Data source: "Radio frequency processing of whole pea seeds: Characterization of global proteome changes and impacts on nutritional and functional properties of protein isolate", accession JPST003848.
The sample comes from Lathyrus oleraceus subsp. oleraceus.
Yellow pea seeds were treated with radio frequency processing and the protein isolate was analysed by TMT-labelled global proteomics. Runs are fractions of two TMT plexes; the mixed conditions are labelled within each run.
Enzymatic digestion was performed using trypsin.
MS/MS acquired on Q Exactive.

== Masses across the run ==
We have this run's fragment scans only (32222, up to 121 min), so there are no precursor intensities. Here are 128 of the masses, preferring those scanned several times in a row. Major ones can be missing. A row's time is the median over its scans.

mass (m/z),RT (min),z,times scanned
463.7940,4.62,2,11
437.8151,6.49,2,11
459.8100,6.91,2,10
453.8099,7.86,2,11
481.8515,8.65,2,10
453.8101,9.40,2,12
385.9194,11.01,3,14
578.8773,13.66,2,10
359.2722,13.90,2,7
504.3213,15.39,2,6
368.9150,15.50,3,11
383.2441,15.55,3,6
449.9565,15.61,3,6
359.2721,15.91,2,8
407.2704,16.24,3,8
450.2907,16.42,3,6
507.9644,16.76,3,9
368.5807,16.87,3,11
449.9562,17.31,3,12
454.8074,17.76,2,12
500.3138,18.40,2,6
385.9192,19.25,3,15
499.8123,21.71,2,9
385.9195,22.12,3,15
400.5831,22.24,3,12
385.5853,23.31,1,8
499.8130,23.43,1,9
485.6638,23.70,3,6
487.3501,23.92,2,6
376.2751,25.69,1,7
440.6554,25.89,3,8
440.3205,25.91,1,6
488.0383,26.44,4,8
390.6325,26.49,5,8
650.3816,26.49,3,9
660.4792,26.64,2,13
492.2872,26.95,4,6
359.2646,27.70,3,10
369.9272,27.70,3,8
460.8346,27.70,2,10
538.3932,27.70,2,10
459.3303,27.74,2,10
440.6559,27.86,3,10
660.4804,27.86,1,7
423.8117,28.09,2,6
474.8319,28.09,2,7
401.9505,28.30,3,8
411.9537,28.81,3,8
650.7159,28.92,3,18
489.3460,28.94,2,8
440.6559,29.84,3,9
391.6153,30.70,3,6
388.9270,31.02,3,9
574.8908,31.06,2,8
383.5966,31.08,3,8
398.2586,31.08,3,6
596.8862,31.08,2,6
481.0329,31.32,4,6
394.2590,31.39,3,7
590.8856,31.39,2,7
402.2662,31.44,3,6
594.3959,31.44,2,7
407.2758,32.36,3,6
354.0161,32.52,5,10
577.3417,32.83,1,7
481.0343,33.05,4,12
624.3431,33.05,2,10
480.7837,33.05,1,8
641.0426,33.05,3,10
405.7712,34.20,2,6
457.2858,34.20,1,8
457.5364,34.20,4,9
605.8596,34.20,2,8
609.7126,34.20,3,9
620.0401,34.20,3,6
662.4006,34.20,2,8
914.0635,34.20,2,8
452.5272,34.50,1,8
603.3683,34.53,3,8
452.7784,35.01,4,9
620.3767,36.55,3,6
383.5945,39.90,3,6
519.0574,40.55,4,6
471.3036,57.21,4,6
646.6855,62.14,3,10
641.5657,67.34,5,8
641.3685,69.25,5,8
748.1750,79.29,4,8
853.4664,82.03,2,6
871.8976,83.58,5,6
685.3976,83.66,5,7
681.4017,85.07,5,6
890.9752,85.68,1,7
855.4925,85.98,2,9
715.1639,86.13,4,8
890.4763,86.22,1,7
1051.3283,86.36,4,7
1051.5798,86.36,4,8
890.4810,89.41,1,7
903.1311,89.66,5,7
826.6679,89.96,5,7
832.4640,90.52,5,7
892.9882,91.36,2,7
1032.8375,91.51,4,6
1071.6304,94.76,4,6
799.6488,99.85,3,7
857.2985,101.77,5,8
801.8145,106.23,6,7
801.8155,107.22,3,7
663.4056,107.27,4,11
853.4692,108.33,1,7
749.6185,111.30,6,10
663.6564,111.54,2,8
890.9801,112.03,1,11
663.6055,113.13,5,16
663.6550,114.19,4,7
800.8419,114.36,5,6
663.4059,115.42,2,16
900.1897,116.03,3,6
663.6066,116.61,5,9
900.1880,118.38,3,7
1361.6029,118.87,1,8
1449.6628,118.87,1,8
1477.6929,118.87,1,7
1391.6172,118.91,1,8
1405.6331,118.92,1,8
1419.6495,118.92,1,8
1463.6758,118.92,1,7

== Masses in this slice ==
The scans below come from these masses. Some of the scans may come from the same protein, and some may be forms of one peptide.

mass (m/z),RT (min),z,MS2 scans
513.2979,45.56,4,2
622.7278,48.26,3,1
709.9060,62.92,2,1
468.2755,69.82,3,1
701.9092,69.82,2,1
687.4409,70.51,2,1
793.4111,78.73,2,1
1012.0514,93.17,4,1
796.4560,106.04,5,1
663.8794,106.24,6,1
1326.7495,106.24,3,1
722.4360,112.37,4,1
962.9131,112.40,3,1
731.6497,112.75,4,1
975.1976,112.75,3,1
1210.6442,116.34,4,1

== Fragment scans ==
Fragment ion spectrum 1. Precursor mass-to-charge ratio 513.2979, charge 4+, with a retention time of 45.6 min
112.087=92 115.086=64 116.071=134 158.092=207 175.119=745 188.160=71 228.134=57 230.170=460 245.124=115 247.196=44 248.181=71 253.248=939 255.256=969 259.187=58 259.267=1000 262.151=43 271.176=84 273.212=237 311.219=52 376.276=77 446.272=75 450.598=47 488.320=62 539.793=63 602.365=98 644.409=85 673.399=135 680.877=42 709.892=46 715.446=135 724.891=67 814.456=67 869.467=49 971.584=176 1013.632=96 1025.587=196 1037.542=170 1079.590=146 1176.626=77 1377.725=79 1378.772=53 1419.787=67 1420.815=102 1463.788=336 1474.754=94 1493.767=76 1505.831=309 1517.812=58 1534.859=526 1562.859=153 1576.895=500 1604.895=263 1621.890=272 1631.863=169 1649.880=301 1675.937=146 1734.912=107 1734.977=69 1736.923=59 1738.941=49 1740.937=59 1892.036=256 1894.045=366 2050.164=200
Sequence: [TMT6plex]-K[TMT6plex]ETYNGSLPNLISR (0.40)
Explained peaks: 175.119 [y1]; 262.151 [y2]; 488.320 [y4]; 602.365 [y5]; 1562.859 [b10]; 1675.937 [b11]; 158.092 [y1-NH3]; 245.124 [y2-NH3]; 1534.859 [a10]; 1025.587 [precursor++]; 2050.164 [precursor]; 112.087 [imm. R-NH3]; 230.170 [whole tag]

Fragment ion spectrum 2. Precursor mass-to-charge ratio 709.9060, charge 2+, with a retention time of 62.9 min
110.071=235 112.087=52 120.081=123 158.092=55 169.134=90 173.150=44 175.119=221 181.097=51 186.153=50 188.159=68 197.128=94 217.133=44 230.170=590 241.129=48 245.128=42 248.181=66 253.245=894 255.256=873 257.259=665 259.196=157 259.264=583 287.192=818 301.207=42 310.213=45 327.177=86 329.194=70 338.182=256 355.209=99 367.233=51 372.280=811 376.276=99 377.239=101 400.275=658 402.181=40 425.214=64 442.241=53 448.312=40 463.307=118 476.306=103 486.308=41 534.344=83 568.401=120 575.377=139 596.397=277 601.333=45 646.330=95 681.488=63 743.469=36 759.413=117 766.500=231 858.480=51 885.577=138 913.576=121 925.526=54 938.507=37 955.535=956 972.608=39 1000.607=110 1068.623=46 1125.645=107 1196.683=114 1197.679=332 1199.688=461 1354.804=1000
Sequence: [TMT6plex]-GIPVLGFSPM[Oxidation]R (0.99)
Explained peaks: 175.119 [y1]; 287.192 [b1]; 400.275 [b2]; 596.397 [b4]; 766.500 [b6]; 913.576 [b7]; 1000.607 [b8]; 158.092 [y1-NH3]; 355.209 [y3-CH4SO]; 402.181 [y3-NH3]; 442.241 [y4-CH4SO]; 646.330 [y6-CH4SO]; 759.413 [y7-CH4SO]; 858.480 [y8-CH4SO]; 955.535 [y9-CH4SO]; 1068.623 [y10-CH4SO]; 259.196 [a1]; 372.280 [a2]; 568.401 [a4]; 885.577 [a7]; 972.608 [a8]; 310.213 [int. IPV]; 367.233 [int. PVLG]; 601.333 [int. PVLGFS]; 112.087 [imm. R-NH3]; 120.081 [imm. F]; 230.170 [whole tag]

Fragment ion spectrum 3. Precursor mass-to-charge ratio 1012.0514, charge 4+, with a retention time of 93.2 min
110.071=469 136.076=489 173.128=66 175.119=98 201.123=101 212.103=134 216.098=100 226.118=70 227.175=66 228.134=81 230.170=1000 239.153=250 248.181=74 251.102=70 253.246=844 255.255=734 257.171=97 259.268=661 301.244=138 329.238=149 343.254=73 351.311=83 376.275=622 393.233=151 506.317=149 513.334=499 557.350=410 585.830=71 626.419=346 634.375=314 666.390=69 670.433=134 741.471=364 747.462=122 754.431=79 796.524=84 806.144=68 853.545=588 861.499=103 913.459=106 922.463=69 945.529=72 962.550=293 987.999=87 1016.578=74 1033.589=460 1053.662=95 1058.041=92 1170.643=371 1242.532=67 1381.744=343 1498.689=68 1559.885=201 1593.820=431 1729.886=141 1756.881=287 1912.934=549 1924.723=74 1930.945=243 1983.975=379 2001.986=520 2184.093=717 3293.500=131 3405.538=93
Sequence: [TMT6plex]-YLQINTAHPNPDYSSAISYLISQADSIGGILHK[TMT6plex] (0.90)
Explained peaks: 376.275 [y1]; 513.334 [y2]; 257.171 [y2++]; 626.419 [y3]; 796.524 [y5]; 853.545 [y6]; 1053.662 [y8]; 393.233 [b1]; 506.317 [b2]; 634.375 [b3]; 747.462 [b4]; 861.499 [b5]; 962.550 [b6]; 1033.589 [b7]; 1170.643 [b8]; 585.830 [b8++]; 1381.744 [b10]; 1593.820 [b12]; 1756.881 [b13]; 922.463 [b14++]; 1930.945 [b15]; 2001.986 [b16]; 1058.041 [b17++]; 945.529 [b6-NH3]; 913.459 [b14-H2O++]; 1912.934 [b15-H2O]; 1983.975 [b16-H2O]; 2184.093 [b18-H2O]; 173.128 [int. IS-CO]; 201.123 [int. IS]; 212.103 [int. PN]; 216.098 [int. NT]; 227.175 [int. LI]; 228.134 [int. IN]; 251.102 [int. YS]; 110.071 [imm. H]; 136.076 [imm. Y]; 230.170 [whole tag]

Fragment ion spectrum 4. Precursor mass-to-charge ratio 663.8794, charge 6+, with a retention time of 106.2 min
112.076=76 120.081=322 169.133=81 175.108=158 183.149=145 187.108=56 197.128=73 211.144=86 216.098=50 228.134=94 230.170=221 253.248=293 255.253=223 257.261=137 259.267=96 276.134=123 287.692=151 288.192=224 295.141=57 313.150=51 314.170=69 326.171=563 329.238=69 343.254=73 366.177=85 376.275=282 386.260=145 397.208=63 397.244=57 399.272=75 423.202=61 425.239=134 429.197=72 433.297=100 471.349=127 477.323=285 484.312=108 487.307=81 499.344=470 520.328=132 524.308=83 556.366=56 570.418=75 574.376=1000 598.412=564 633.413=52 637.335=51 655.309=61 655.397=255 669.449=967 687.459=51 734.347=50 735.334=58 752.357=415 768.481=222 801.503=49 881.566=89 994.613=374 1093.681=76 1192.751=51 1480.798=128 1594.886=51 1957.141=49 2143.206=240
Sequence: [TMT6plex]-VGLVAPIDVVVPPGNTGLDPSQTSFFQVLNIPTK[TMT6plex] (0.90)
Explained peaks: 376.275 [y1]; 477.323 [y2]; 574.376 [y3]; 287.692 [y3++]; 687.459 [y4]; 801.503 [y5]; 329.238 [b1]; 386.260 [b2]; 499.344 [b3]; 598.412 [b4]; 669.449 [b5]; 994.613 [b8]; 1093.681 [b9]; 1192.751 [b10]; 556.366 [y3-H2O]; 471.349 [a3]; 570.418 [a4]; 169.133 [int. VP-CO]; 183.149 [int. PI-CO]; 197.128 [int. VP]; 211.144 [int. PI]; 216.098 [int. NT]; 228.134 [int. QV]; 276.134 [int. FQ]; 295.141 [int. FF]; 313.150 [int. PSQ]; 314.170 [int. DVV]; 326.171 [int. PID]; 366.177 [int. PPGN]; 397.208 [int. APID]; 423.202 [int. FFQ]; 425.239 [int. PIDV]; 524.308 [int. PIDVV]; 120.081 [imm. F]; 230.170 [whole tag]

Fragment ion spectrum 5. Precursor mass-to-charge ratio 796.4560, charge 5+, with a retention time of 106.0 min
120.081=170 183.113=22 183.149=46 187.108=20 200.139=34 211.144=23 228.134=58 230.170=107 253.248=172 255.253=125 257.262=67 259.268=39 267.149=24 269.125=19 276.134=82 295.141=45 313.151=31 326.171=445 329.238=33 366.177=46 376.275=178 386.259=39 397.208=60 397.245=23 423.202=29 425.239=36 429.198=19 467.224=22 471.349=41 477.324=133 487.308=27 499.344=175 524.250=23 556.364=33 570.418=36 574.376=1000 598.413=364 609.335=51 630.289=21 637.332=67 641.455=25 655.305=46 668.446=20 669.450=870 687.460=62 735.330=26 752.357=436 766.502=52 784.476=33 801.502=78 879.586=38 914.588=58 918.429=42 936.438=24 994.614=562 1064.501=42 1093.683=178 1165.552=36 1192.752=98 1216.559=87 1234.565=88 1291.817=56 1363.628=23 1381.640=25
Same neutral mass as scan 4, in a different charge state and at about the same time. Shared peaks include that scan's b8, b9, b10, y1, y2, y3, y4 and y5.
Sequence: [TMT6plex]-VGLVAPIDVVVPPGNTGLDPSQTSFFQVLNIPTK[TMT6plex] (0.99)
Explained peaks: 376.275 [y1]; 477.324 [y2]; 574.376 [y3]; 687.460 [y4]; 801.502 [y5]; 914.588 [y6]; 329.238 [b1]; 386.259 [b2]; 499.344 [b3]; 598.413 [b4]; 669.450 [b5]; 766.502 [b6]; 879.586 [b7]; 994.614 [b8]; 1093.683 [b9]; 1192.752 [b10]; 1291.817 [b11]; 556.364 [y3-H2O]; 784.476 [y5-NH3]; 471.349 [a3]; 570.418 [a4]; 641.455 [a5]; 183.149 [int. PI-CO]; 200.139 [int. QV-CO]; 211.144 [int. PI]; 228.134 [int. QV]; 269.125 [int. PGN]; 276.134 [int. FQ]; 295.141 [int. PSQ-H2O]; 313.151 [int. PSQ]; 326.171 [int. PID]; 366.177 [int. PPGN]; 397.208 [int. APID]; 423.202 [int. FFQ]; 425.239 [int. PIDV]; 467.224 [int. PPGNT]; 524.250 [int. PPGNTG]; 120.081 [imm. F]; 230.170 [whole tag]

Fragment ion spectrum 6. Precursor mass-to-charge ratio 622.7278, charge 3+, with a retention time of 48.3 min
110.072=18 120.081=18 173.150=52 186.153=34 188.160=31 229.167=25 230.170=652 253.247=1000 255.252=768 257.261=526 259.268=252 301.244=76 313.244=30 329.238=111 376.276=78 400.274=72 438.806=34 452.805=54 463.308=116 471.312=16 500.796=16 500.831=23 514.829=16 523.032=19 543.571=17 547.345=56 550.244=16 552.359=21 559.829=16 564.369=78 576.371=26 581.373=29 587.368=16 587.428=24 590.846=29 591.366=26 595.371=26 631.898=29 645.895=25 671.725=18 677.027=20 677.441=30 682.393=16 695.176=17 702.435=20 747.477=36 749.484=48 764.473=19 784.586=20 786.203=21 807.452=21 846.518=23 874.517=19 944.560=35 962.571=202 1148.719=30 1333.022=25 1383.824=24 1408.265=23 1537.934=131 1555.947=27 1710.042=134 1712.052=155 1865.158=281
Sequence: [TMT6plex]-VAFK[TMT6plex]PTSTISK[TMT6plex] (0.99)
Explained peaks: 376.276 [y1]; 463.308 [y2]; 677.441 [y4]; 764.473 [y5]; 962.571 [y7]; 1537.934 [y10]; 329.238 [b1]; 400.274 [b2]; 547.345 [b3]; 452.805 [b4++]; 595.371 [b7++]; 645.895 [b8++]; 702.435 [b9++]; 944.560 [y7-H2O]; 301.244 [a1]; 120.081 [imm. F]; 230.170 [whole tag]

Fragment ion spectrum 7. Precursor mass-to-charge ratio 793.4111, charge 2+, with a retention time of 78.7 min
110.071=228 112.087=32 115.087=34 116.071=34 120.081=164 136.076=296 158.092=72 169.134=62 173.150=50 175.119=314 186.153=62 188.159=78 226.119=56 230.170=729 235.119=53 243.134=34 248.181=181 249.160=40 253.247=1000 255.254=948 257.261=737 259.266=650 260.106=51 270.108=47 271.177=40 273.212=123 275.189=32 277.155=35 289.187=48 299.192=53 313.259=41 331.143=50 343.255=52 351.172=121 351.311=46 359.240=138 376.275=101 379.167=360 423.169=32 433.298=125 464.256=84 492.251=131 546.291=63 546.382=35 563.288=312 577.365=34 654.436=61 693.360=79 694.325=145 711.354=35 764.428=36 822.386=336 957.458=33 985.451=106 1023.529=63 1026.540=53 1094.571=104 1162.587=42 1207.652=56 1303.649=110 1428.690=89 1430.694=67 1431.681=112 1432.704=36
Sequence: [+229.1629]-C[+45.9877]IAMQYLEAIR (0.90)
Explained peaks: 175.119 [y1]; 359.240 [y3]; 764.428 [y6]; 1023.529 [y8]; 1094.571 [y9]; 1207.652 [y10]; 379.167 [b1]; 492.251 [b2]; 563.288 [b3]; 694.325 [b4]; 822.386 [b5]; 985.451 [b6]; 158.092 [y1-NH3]; 271.177 [y2-NH3]; 351.172 [a1]; 464.256 [a2]; 957.458 [a6]; 331.143 [int. AMQ]; 423.169 [int. MQY]; 112.087 [imm. R-NH3]; 136.076 [imm. Y]; 230.170 [whole tag]

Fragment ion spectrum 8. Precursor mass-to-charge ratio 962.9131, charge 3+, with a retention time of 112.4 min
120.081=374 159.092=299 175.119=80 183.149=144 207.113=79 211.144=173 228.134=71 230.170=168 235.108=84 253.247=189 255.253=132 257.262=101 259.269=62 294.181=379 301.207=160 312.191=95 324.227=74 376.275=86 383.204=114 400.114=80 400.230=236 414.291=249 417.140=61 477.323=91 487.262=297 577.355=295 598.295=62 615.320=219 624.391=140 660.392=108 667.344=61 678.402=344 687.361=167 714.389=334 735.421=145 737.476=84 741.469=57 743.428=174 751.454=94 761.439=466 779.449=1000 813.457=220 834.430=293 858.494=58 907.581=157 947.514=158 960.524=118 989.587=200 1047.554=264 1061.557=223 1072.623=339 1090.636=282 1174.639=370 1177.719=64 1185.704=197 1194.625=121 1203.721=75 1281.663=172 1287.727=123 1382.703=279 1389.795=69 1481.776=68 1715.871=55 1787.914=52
Sequence: [TMT6plex]-TGNNAFINLIPLLVGNVGLIFTK[TMT6plex] (0.99)
Explained peaks: 376.275 [y1]; 477.323 [y2]; 624.391 [y3]; 737.476 [y4]; 907.581 [y6]; 1177.719 [y9]; 687.361 [b5]; 834.430 [b6]; 947.514 [b7]; 1061.557 [b8]; 1174.639 [b9]; 1287.727 [b10]; 324.227 [int. LIP]; 120.081 [imm. F]; 230.170 [whole tag]
Probable second peptide in the scan: [TMT6plex]-ALYTTPLTLWDDATGNVASFVTSFSFVVQSPAGR [z=4] - 175.119 [y1]; 400.230 [y4]; 414.291 [b2]; 487.262 [y5]; 577.355 [b3]; 615.320 [y6]; 678.402 [b4]; 714.389 [y7]; 779.449 [b5]; 813.457 [y8]; 960.524 [y9]; 989.587 [b7]; 1047.554 [y10]; 1090.636 [b8]; 1194.625 [y11]; 1203.721 [b9]; 1281.663 [y12]; 1382.703 [y13]; 1389.795 [b10]; 1481.776 [y14]; 1715.871 [y16]

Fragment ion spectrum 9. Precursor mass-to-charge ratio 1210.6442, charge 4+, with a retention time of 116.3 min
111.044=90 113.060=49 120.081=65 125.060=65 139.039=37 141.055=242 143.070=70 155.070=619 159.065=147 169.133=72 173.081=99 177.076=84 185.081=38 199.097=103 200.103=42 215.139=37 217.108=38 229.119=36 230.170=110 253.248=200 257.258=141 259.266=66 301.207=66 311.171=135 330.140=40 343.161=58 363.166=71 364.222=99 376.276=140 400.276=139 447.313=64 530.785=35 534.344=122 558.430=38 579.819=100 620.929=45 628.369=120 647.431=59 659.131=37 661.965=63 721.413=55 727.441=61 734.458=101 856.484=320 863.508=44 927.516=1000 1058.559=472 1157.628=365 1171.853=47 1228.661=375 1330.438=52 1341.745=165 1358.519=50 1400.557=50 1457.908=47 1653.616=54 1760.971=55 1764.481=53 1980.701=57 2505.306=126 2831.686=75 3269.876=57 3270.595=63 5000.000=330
Sequence: [TMT6plex]-AVPMVEAMVALVLVDQLMAQYAQSNLFPVNLDFQESLSAK[TMT6plex] at M+1 (0.35); else [TMT6plex]-AVPMVEAMVALVLVDQLMAQYAQSNLFPVN[Deamidated]LDFQESLSAK[TMT6plex] (0.20); else [TMT6plex]-AVPMVEAMVALVLVDQLMAQYAQSN[Deamidated]LFPVNLDFQESLSAK[TMT6plex] (0.20)
Explained peaks (best match): 376.276 [y1]; 447.313 [y2]; 534.344 [y3]; 647.431 [y4]; 734.458 [y5]; 863.508 [y6]; 301.207 [b1]; 400.276 [b2]; 628.369 [b4]; 727.441 [b5]; 856.484 [b6]; 927.516 [b7]; 1058.559 [b8]; 1157.628 [b9]; 1228.661 [b10]; 1341.745 [b11]; 200.103 [int. AQ]; 229.119 [int. VE]; 311.171 [int. PVN]; 330.140 [int. QSN]; 343.161 [int. VDQ]; 363.166 [int. AQY]; 120.081 [imm. F]; 230.170 [whole tag]

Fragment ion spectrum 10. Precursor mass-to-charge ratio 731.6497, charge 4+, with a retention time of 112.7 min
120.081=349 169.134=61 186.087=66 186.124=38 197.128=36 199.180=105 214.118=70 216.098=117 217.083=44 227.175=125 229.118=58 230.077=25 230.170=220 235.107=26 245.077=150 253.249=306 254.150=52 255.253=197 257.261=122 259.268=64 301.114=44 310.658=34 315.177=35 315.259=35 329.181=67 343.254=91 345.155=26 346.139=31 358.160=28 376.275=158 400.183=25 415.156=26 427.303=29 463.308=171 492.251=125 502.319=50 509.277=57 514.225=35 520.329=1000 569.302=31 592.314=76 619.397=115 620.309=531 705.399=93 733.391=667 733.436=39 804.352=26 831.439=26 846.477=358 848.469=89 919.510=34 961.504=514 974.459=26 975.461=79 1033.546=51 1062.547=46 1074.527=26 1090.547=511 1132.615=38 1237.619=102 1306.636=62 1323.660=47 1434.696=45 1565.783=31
Sequence: [+229.1629]-LC[+45.9877]QLLDEFSQILIVNADNVGSK[+229.1629] (0.90)
Explained peaks: 376.275 [y1]; 463.308 [y2]; 520.329 [y3]; 619.397 [y4]; 733.436 [y5]; 848.469 [y6]; 919.510 [y7]; 1033.546 [y8]; 1132.615 [y9]; 343.254 [b1]; 492.251 [b2]; 620.309 [b3]; 733.391 [b4]; 846.477 [b5]; 961.504 [b6]; 1090.547 [b7]; 1237.619 [b8]; 1565.783 [b11]; 502.319 [y3-H2O]; 831.439 [y6-NH3]; 1306.636 [b9-H2O]; 1434.696 [b10-H2O]; 315.259 [a1]; 592.314 [a3]; 705.399 [a4]; 1062.547 [a7]; 186.087 [int. NA]; 186.124 [int. VN-CO]; 199.180 [int. LL-CO]; 214.118 [int. VN]; 216.098 [int. SQ]; 217.083 [int. DE-CO]; 227.175 [int. LL]; 229.118 [int. LD]; 230.077 [int. DN]; 235.107 [int. FS]; 245.077 [int. DE]; 301.114 [int. NAD]; 329.181 [int. SQI]; 358.160 [int. LDE]; 400.183 [int. VNAD]; 415.156 [int. NADN]; 120.081 [imm. F]; 230.170 [whole tag]

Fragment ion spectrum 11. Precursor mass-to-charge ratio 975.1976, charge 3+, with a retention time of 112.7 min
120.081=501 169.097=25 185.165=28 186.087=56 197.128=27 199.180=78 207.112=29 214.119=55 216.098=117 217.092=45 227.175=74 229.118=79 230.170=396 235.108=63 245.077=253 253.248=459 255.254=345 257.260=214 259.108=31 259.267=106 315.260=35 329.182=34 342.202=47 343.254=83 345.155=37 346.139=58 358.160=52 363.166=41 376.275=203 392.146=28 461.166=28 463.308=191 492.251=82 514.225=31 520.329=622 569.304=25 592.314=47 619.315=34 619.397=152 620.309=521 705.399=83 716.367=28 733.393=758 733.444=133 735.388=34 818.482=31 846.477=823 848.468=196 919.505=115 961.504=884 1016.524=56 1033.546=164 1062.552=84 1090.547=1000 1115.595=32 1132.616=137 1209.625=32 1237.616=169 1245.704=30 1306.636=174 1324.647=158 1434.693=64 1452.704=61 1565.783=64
Same neutral mass as scan 10, at another charge and at about the same time. The peaks in common include that scan's y2, y3, y4, y5, y6, y7, y8 and y9.
Sequence: [+229.1629]-LC[+45.9877]QLLDEFSQILIVNADNVGSK[+229.1629] (0.90)
Explained peaks: 376.275 [y1]; 463.308 [y2]; 520.329 [y3]; 619.397 [y4]; 733.444 [y5]; 848.468 [y6]; 919.505 [y7]; 1033.546 [y8]; 1132.616 [y9]; 1245.704 [y10]; 343.254 [b1]; 492.251 [b2]; 620.309 [b3]; 733.393 [b4]; 846.477 [b5]; 961.504 [b6]; 1090.547 [b7]; 1237.616 [b8]; 1324.647 [b9]; 1452.704 [b10]; 1565.783 [b11]; 1016.524 [y8-NH3]; 1115.595 [y9-NH3]; 716.367 [b4-NH3]; 1306.636 [b9-H2O]; 1434.693 [b10-H2O]; 315.260 [a1]; 592.314 [a3]; 705.399 [a4]; 818.482 [a5]; 1062.552 [a7]; 1209.625 [a8]; 186.087 [int. NA]; 199.180 [int. LL-CO]; 207.112 [int. FS-CO]; 214.119 [int. VN]; 216.098 [int. SQ]; 227.175 [int. LL]; 229.118 [int. LD]; 235.108 [int. FS]; 245.077 [int. DE]; 329.182 [int. SQI]; 342.202 [int. LLD]; 345.155 [int. FSQ-H2O]; 358.160 [int. LDE]; 363.166 [int. FSQ]; 392.146 [int. DEF]; 120.081 [imm. F]; 230.170 [whole tag]

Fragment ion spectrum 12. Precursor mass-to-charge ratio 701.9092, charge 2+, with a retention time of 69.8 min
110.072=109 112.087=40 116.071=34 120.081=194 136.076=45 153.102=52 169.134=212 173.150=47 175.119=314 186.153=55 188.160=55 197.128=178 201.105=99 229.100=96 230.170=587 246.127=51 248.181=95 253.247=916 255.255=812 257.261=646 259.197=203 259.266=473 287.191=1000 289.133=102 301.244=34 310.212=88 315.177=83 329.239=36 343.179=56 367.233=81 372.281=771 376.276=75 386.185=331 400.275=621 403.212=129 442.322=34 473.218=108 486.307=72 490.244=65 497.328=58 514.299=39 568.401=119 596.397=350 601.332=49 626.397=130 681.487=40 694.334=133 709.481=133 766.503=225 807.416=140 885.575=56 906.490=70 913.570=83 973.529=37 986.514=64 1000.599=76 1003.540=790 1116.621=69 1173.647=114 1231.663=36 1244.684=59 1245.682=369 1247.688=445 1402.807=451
Against scan 2, this peptide measures about 15.99 Da lighter. Shared peaks include scan 2's b1, b2, b4, b6, b7, b8 and y1.
Sequence: [TMT6plex]-GIPVLGFSPMR (0.99)
Explained peaks: 175.119 [y1]; 403.212 [y3]; 490.244 [y4]; 694.334 [y6]; 807.416 [y7]; 906.490 [y8]; 1003.540 [y9]; 1116.621 [y10]; 287.191 [b1]; 400.275 [b2]; 497.328 [b3]; 596.397 [b4]; 709.481 [b5]; 766.503 [b6]; 913.570 [b7]; 1000.599 [b8]; 289.133 [y2-NH3]; 386.185 [y3-NH3]; 473.218 [y4-NH3]; 986.514 [y9-NH3]; 259.197 [a1]; 372.281 [a2]; 568.401 [a4]; 681.487 [a5]; 885.575 [a7]; 1402.807 [precursor]; 169.134 [int. PV-CO]; 197.128 [int. PV]; 201.105 [int. PM-CO]; 229.100 [int. PM]; 310.212 [int. IPV]; 367.233 [int. PVLG]; 514.299 [int. PVLGF]; 601.332 [int. PVLGFS]; 112.087 [imm. R-NH3]; 120.081 [imm. F]; 230.170 [whole tag]

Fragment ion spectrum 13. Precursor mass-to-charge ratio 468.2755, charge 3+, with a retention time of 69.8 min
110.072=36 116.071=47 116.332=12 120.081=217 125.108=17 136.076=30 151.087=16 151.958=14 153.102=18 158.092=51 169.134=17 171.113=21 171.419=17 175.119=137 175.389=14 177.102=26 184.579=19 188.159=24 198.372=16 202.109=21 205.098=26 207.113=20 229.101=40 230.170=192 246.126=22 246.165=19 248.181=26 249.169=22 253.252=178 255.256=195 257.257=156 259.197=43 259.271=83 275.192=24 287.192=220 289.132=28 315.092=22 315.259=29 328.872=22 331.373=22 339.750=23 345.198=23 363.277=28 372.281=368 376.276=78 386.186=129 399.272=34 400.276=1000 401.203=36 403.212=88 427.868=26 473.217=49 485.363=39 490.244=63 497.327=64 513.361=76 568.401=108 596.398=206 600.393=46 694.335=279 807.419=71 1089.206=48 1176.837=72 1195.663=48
Same neutral mass as scan 12, at another charge and at about the same time. The peaks in common include scan 12's b2, b3, b4, y1, y3, y4, y6 and y7.
Sequence: [TMT6plex]-GIPVLGFSPMR (0.99)
Explained peaks: 175.119 [y1]; 403.212 [y3]; 202.109 [y3++]; 490.244 [y4]; 694.335 [y6]; 807.419 [y7]; 287.192 [b1]; 400.276 [b2]; 497.327 [b3]; 596.398 [b4]; 158.092 [y1-NH3]; 289.132 [y2-NH3]; 386.186 [y3-NH3]; 473.217 [y4-NH3]; 259.197 [a1]; 372.281 [a2]; 568.401 [a4]; 171.113 [int. LG]; 177.102 [int. GF-CO]; 205.098 [int. GF]; 229.101 [int. PM]; 120.081 [imm. F]; 230.170 [whole tag]

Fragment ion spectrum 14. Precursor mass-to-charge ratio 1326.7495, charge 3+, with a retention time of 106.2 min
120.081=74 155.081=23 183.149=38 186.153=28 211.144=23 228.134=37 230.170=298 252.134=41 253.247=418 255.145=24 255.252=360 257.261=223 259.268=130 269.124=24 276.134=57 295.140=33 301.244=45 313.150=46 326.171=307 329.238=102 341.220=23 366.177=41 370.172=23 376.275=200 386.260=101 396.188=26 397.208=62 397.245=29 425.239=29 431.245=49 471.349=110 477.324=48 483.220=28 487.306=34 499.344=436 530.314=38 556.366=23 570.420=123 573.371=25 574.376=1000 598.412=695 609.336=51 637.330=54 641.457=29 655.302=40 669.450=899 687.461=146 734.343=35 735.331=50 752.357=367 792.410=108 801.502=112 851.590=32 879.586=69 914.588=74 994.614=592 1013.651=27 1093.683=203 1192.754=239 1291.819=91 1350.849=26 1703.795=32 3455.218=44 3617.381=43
Same neutral mass as scan 4, at another charge and at about the same time. Recurring here: that scan's b8, b9, b10, y1, y2, y3, y4 and y5.
Sequence: [TMT6plex]-VGLVAPIDVVVPPGNTGLDPSQTSFFQVLNIPTK[TMT6plex] (0.99)
Explained peaks: 376.275 [y1]; 477.324 [y2]; 574.376 [y3]; 687.461 [y4]; 801.502 [y5]; 914.588 [y6]; 1013.651 [y7]; 329.238 [b1]; 386.260 [b2]; 499.344 [b3]; 598.412 [b4]; 669.450 [b5]; 879.586 [b7]; 994.614 [b8]; 1093.683 [b9]; 1192.754 [b10]; 1291.819 [b11]; 556.366 [y3-H2O]; 301.244 [a1]; 471.349 [a3]; 570.420 [a4]; 641.457 [a5]; 851.590 [a7]; 155.081 [int. PG]; 183.149 [int. PI-CO]; 211.144 [int. PI]; 228.134 [int. QV]; 252.134 [int. PPG]; 269.124 [int. PGN]; 276.134 [int. FQ]; 295.140 [int. PSQ-H2O]; 313.150 [int. PSQ]; 326.171 [int. PID]; 341.220 [int. QVL]; 366.177 [int. PPGN]; 370.172 [int. PGNT]; 397.208 [int. APID]; 425.239 [int. PIDV]; 483.220 [int. TSFF]; 120.081 [imm. F]; 230.170 [whole tag]

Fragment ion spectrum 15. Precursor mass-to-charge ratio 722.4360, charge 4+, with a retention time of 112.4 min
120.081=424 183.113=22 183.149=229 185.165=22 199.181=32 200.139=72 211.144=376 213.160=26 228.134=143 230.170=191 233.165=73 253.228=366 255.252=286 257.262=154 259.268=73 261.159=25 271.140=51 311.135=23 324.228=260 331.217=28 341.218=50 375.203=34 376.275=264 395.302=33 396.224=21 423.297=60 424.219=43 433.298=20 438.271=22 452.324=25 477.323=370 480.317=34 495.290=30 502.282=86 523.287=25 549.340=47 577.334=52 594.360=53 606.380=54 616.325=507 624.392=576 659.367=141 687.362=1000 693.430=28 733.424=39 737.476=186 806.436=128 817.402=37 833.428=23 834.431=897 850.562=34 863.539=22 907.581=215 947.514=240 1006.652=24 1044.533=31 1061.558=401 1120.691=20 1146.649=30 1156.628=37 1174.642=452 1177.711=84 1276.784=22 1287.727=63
The same neutral mass as scan 8, in a different charge state and at about the same time. Recurring here: that scan's b9, b10, y1, y2, y3, y4, y6 and y9.
Sequence: [TMT6plex]-TGNNAFINLIPLLVGNVGLIFTK[TMT6plex] (0.99)
Explained peaks: 376.275 [y1]; 477.323 [y2]; 624.392 [y3]; 737.476 [y4]; 850.562 [y5]; 907.581 [y6]; 1006.652 [y7]; 1120.691 [y8]; 1177.711 [y9]; 1276.784 [y10]; 331.217 [b1]; 502.282 [b3]; 616.325 [b4]; 687.362 [b5]; 834.431 [b6]; 947.514 [b7]; 1061.558 [b8]; 1174.642 [b9]; 1287.727 [b10]; 606.380 [y3-H2O]; 817.402 [b6-NH3]; 1044.533 [b8-NH3]; 1156.628 [b9-H2O]; 659.367 [a5]; 806.436 [a6]; 1146.649 [a9]; 183.149 [int. IP-CO]; 185.165 [int. LV-CO]; 200.139 [int. IN-CO]; 211.144 [int. IP]; 213.160 [int. LV]; 228.134 [int. IN]; 233.165 [int. FI-CO]; 261.159 [int. FI]; 271.140 [int. VGN]; 324.228 [int. LIP]; 341.218 [int. INL]; 375.203 [int. FIN]; 423.297 [int. PLLV]; 438.271 [int. NLIP]; 480.317 [int. PLLVG]; 594.360 [int. PLLVGN]; 120.081 [imm. F]; 230.170 [whole tag]

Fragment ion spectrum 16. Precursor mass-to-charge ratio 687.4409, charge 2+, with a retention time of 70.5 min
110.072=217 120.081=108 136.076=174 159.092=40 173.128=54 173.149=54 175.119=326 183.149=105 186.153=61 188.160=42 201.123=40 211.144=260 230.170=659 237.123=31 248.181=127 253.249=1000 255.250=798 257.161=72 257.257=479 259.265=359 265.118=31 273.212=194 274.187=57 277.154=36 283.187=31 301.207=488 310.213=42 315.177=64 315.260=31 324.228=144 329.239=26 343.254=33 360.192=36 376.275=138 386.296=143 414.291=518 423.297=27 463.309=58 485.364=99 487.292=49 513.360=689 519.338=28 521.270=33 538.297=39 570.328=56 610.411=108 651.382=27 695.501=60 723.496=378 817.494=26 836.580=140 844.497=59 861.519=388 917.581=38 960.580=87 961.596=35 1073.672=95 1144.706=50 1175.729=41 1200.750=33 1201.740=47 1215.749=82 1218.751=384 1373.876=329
Sequence: [TMT6plex]-ALVPLIYTVR (0.99)
Explained peaks: 175.119 [y1]; 274.187 [y2]; 538.297 [y4]; 651.382 [y5]; 861.519 [y7]; 960.580 [y8]; 1073.672 [y9]; 301.207 [b1]; 414.291 [b2]; 513.360 [b3]; 610.411 [b4]; 723.496 [b5]; 836.580 [b6]; 257.161 [y2-NH3]; 521.270 [y4-NH3]; 844.497 [y7-NH3]; 273.212 [a1]; 386.296 [a2]; 485.364 [a3]; 695.501 [a5]; 1373.876 [precursor]; 310.213 [int. LVP]; 324.228 [int. PLI]; 423.297 [int. LVPL]; 487.292 [int. PLIY]; 136.076 [imm. Y]; 230.170 [whole tag]

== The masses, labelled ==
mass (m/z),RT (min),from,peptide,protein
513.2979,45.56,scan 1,[TMT6plex]-K[TMT6plex]ETYNGSLPNLISR (only a guess),-
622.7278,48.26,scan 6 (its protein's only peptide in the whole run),[TMT6plex]-VAFK[TMT6plex]PTSTISK[TMT6plex],Chorismate synthase (A0A9D5A8Z2) (rests on one peptide)
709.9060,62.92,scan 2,[TMT6plex]-GIPVLGFSPM[Oxidation]R,N-acyl-aliphatic-L-amino acid amidohydrolase (A0A9D4YEF2)
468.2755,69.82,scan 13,[TMT6plex]-GIPVLGFSPMR,N-acyl-aliphatic-L-amino acid amidohydrolase (A0A9D4YEF2)
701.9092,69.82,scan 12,[TMT6plex]-GIPVLGFSPMR,N-acyl-aliphatic-L-amino acid amidohydrolase (A0A9D4YEF2)
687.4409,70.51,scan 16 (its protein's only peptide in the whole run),[TMT6plex]-ALVPLIYTVR,DUF7733 domain-containing protein (A0A9D4VHQ5) (rests on one peptide)
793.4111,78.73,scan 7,[+229.1629]-C[+45.9877]IAMQYLEAIR,N-acyl-aliphatic-L-amino acid amidohydrolase (A0A9D4YEF2)
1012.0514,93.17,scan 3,[TMT6plex]-YLQINTAHPNPDYSSAISYLISQADSIGGILHK[TMT6plex],N-acyl-aliphatic-L-amino acid amidohydrolase (A0A9D4YEF2)
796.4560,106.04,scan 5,[TMT6plex]-VGLVAPIDVVVPPGNTGLDPSQTSFFQVLNIPTK[TMT6plex],60S acidic ribosomal protein P0 (A0A9D4Y705)
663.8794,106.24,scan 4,[TMT6plex]-VGLVAPIDVVVPPGNTGLDPSQTSFFQVLNIPTK[TMT6plex],60S acidic ribosomal protein P0 (A0A9D4Y705)
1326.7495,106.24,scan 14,[TMT6plex]-VGLVAPIDVVVPPGNTGLDPSQTSFFQVLNIPTK[TMT6plex],60S acidic ribosomal protein P0 (A0A9D4Y705)
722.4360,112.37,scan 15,[TMT6plex]-TGNNAFINLIPLLVGNVGLIFTK[TMT6plex],60S acidic ribosomal protein P0 (A0A9D4Y705)
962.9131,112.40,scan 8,[TMT6plex]-TGNNAFINLIPLLVGNVGLIFTK[TMT6plex],60S acidic ribosomal protein P0 (A0A9D4Y705)
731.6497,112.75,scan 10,[+229.1629]-LC[+45.9877]QLLDEFSQILIVNADNVGSK[+229.1629],60S acidic ribosomal protein P0 (A0A9D4Y705)
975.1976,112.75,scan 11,[+229.1629]-LC[+45.9877]QLLDEFSQILIVNADNVGSK[+229.1629],60S acidic ribosomal protein P0 (A0A9D4Y705)
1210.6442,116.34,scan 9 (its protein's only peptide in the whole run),[TMT6plex]-AVPMVEAMVALVLVDQLMAQYAQSNLFPVNLDFQESLSAK[TMT6plex] at M+1 (only a guess),"Chorismate synthase (A0A9D5A8Z2), if the peptide is right (rests on one peptide)"

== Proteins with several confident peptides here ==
- Scans 2, 3, 7, 12 and 13: 3 peptides of N-acyl-aliphatic-L-amino acid amidohydrolase (KIW84_022447, A0A9D4YEF2). These scans cover residues 43-75, 141-151 and 531-541 of its 557 residues.
- Scans 4, 5, 8, 10, 11, 14 and 15: 3 peptides of 60S acidic ribosomal protein P0 (KIW84_021144, A0A9D4Y705). These scans cover residues 18-39, 73-95 and 116-149 of its 320 residues.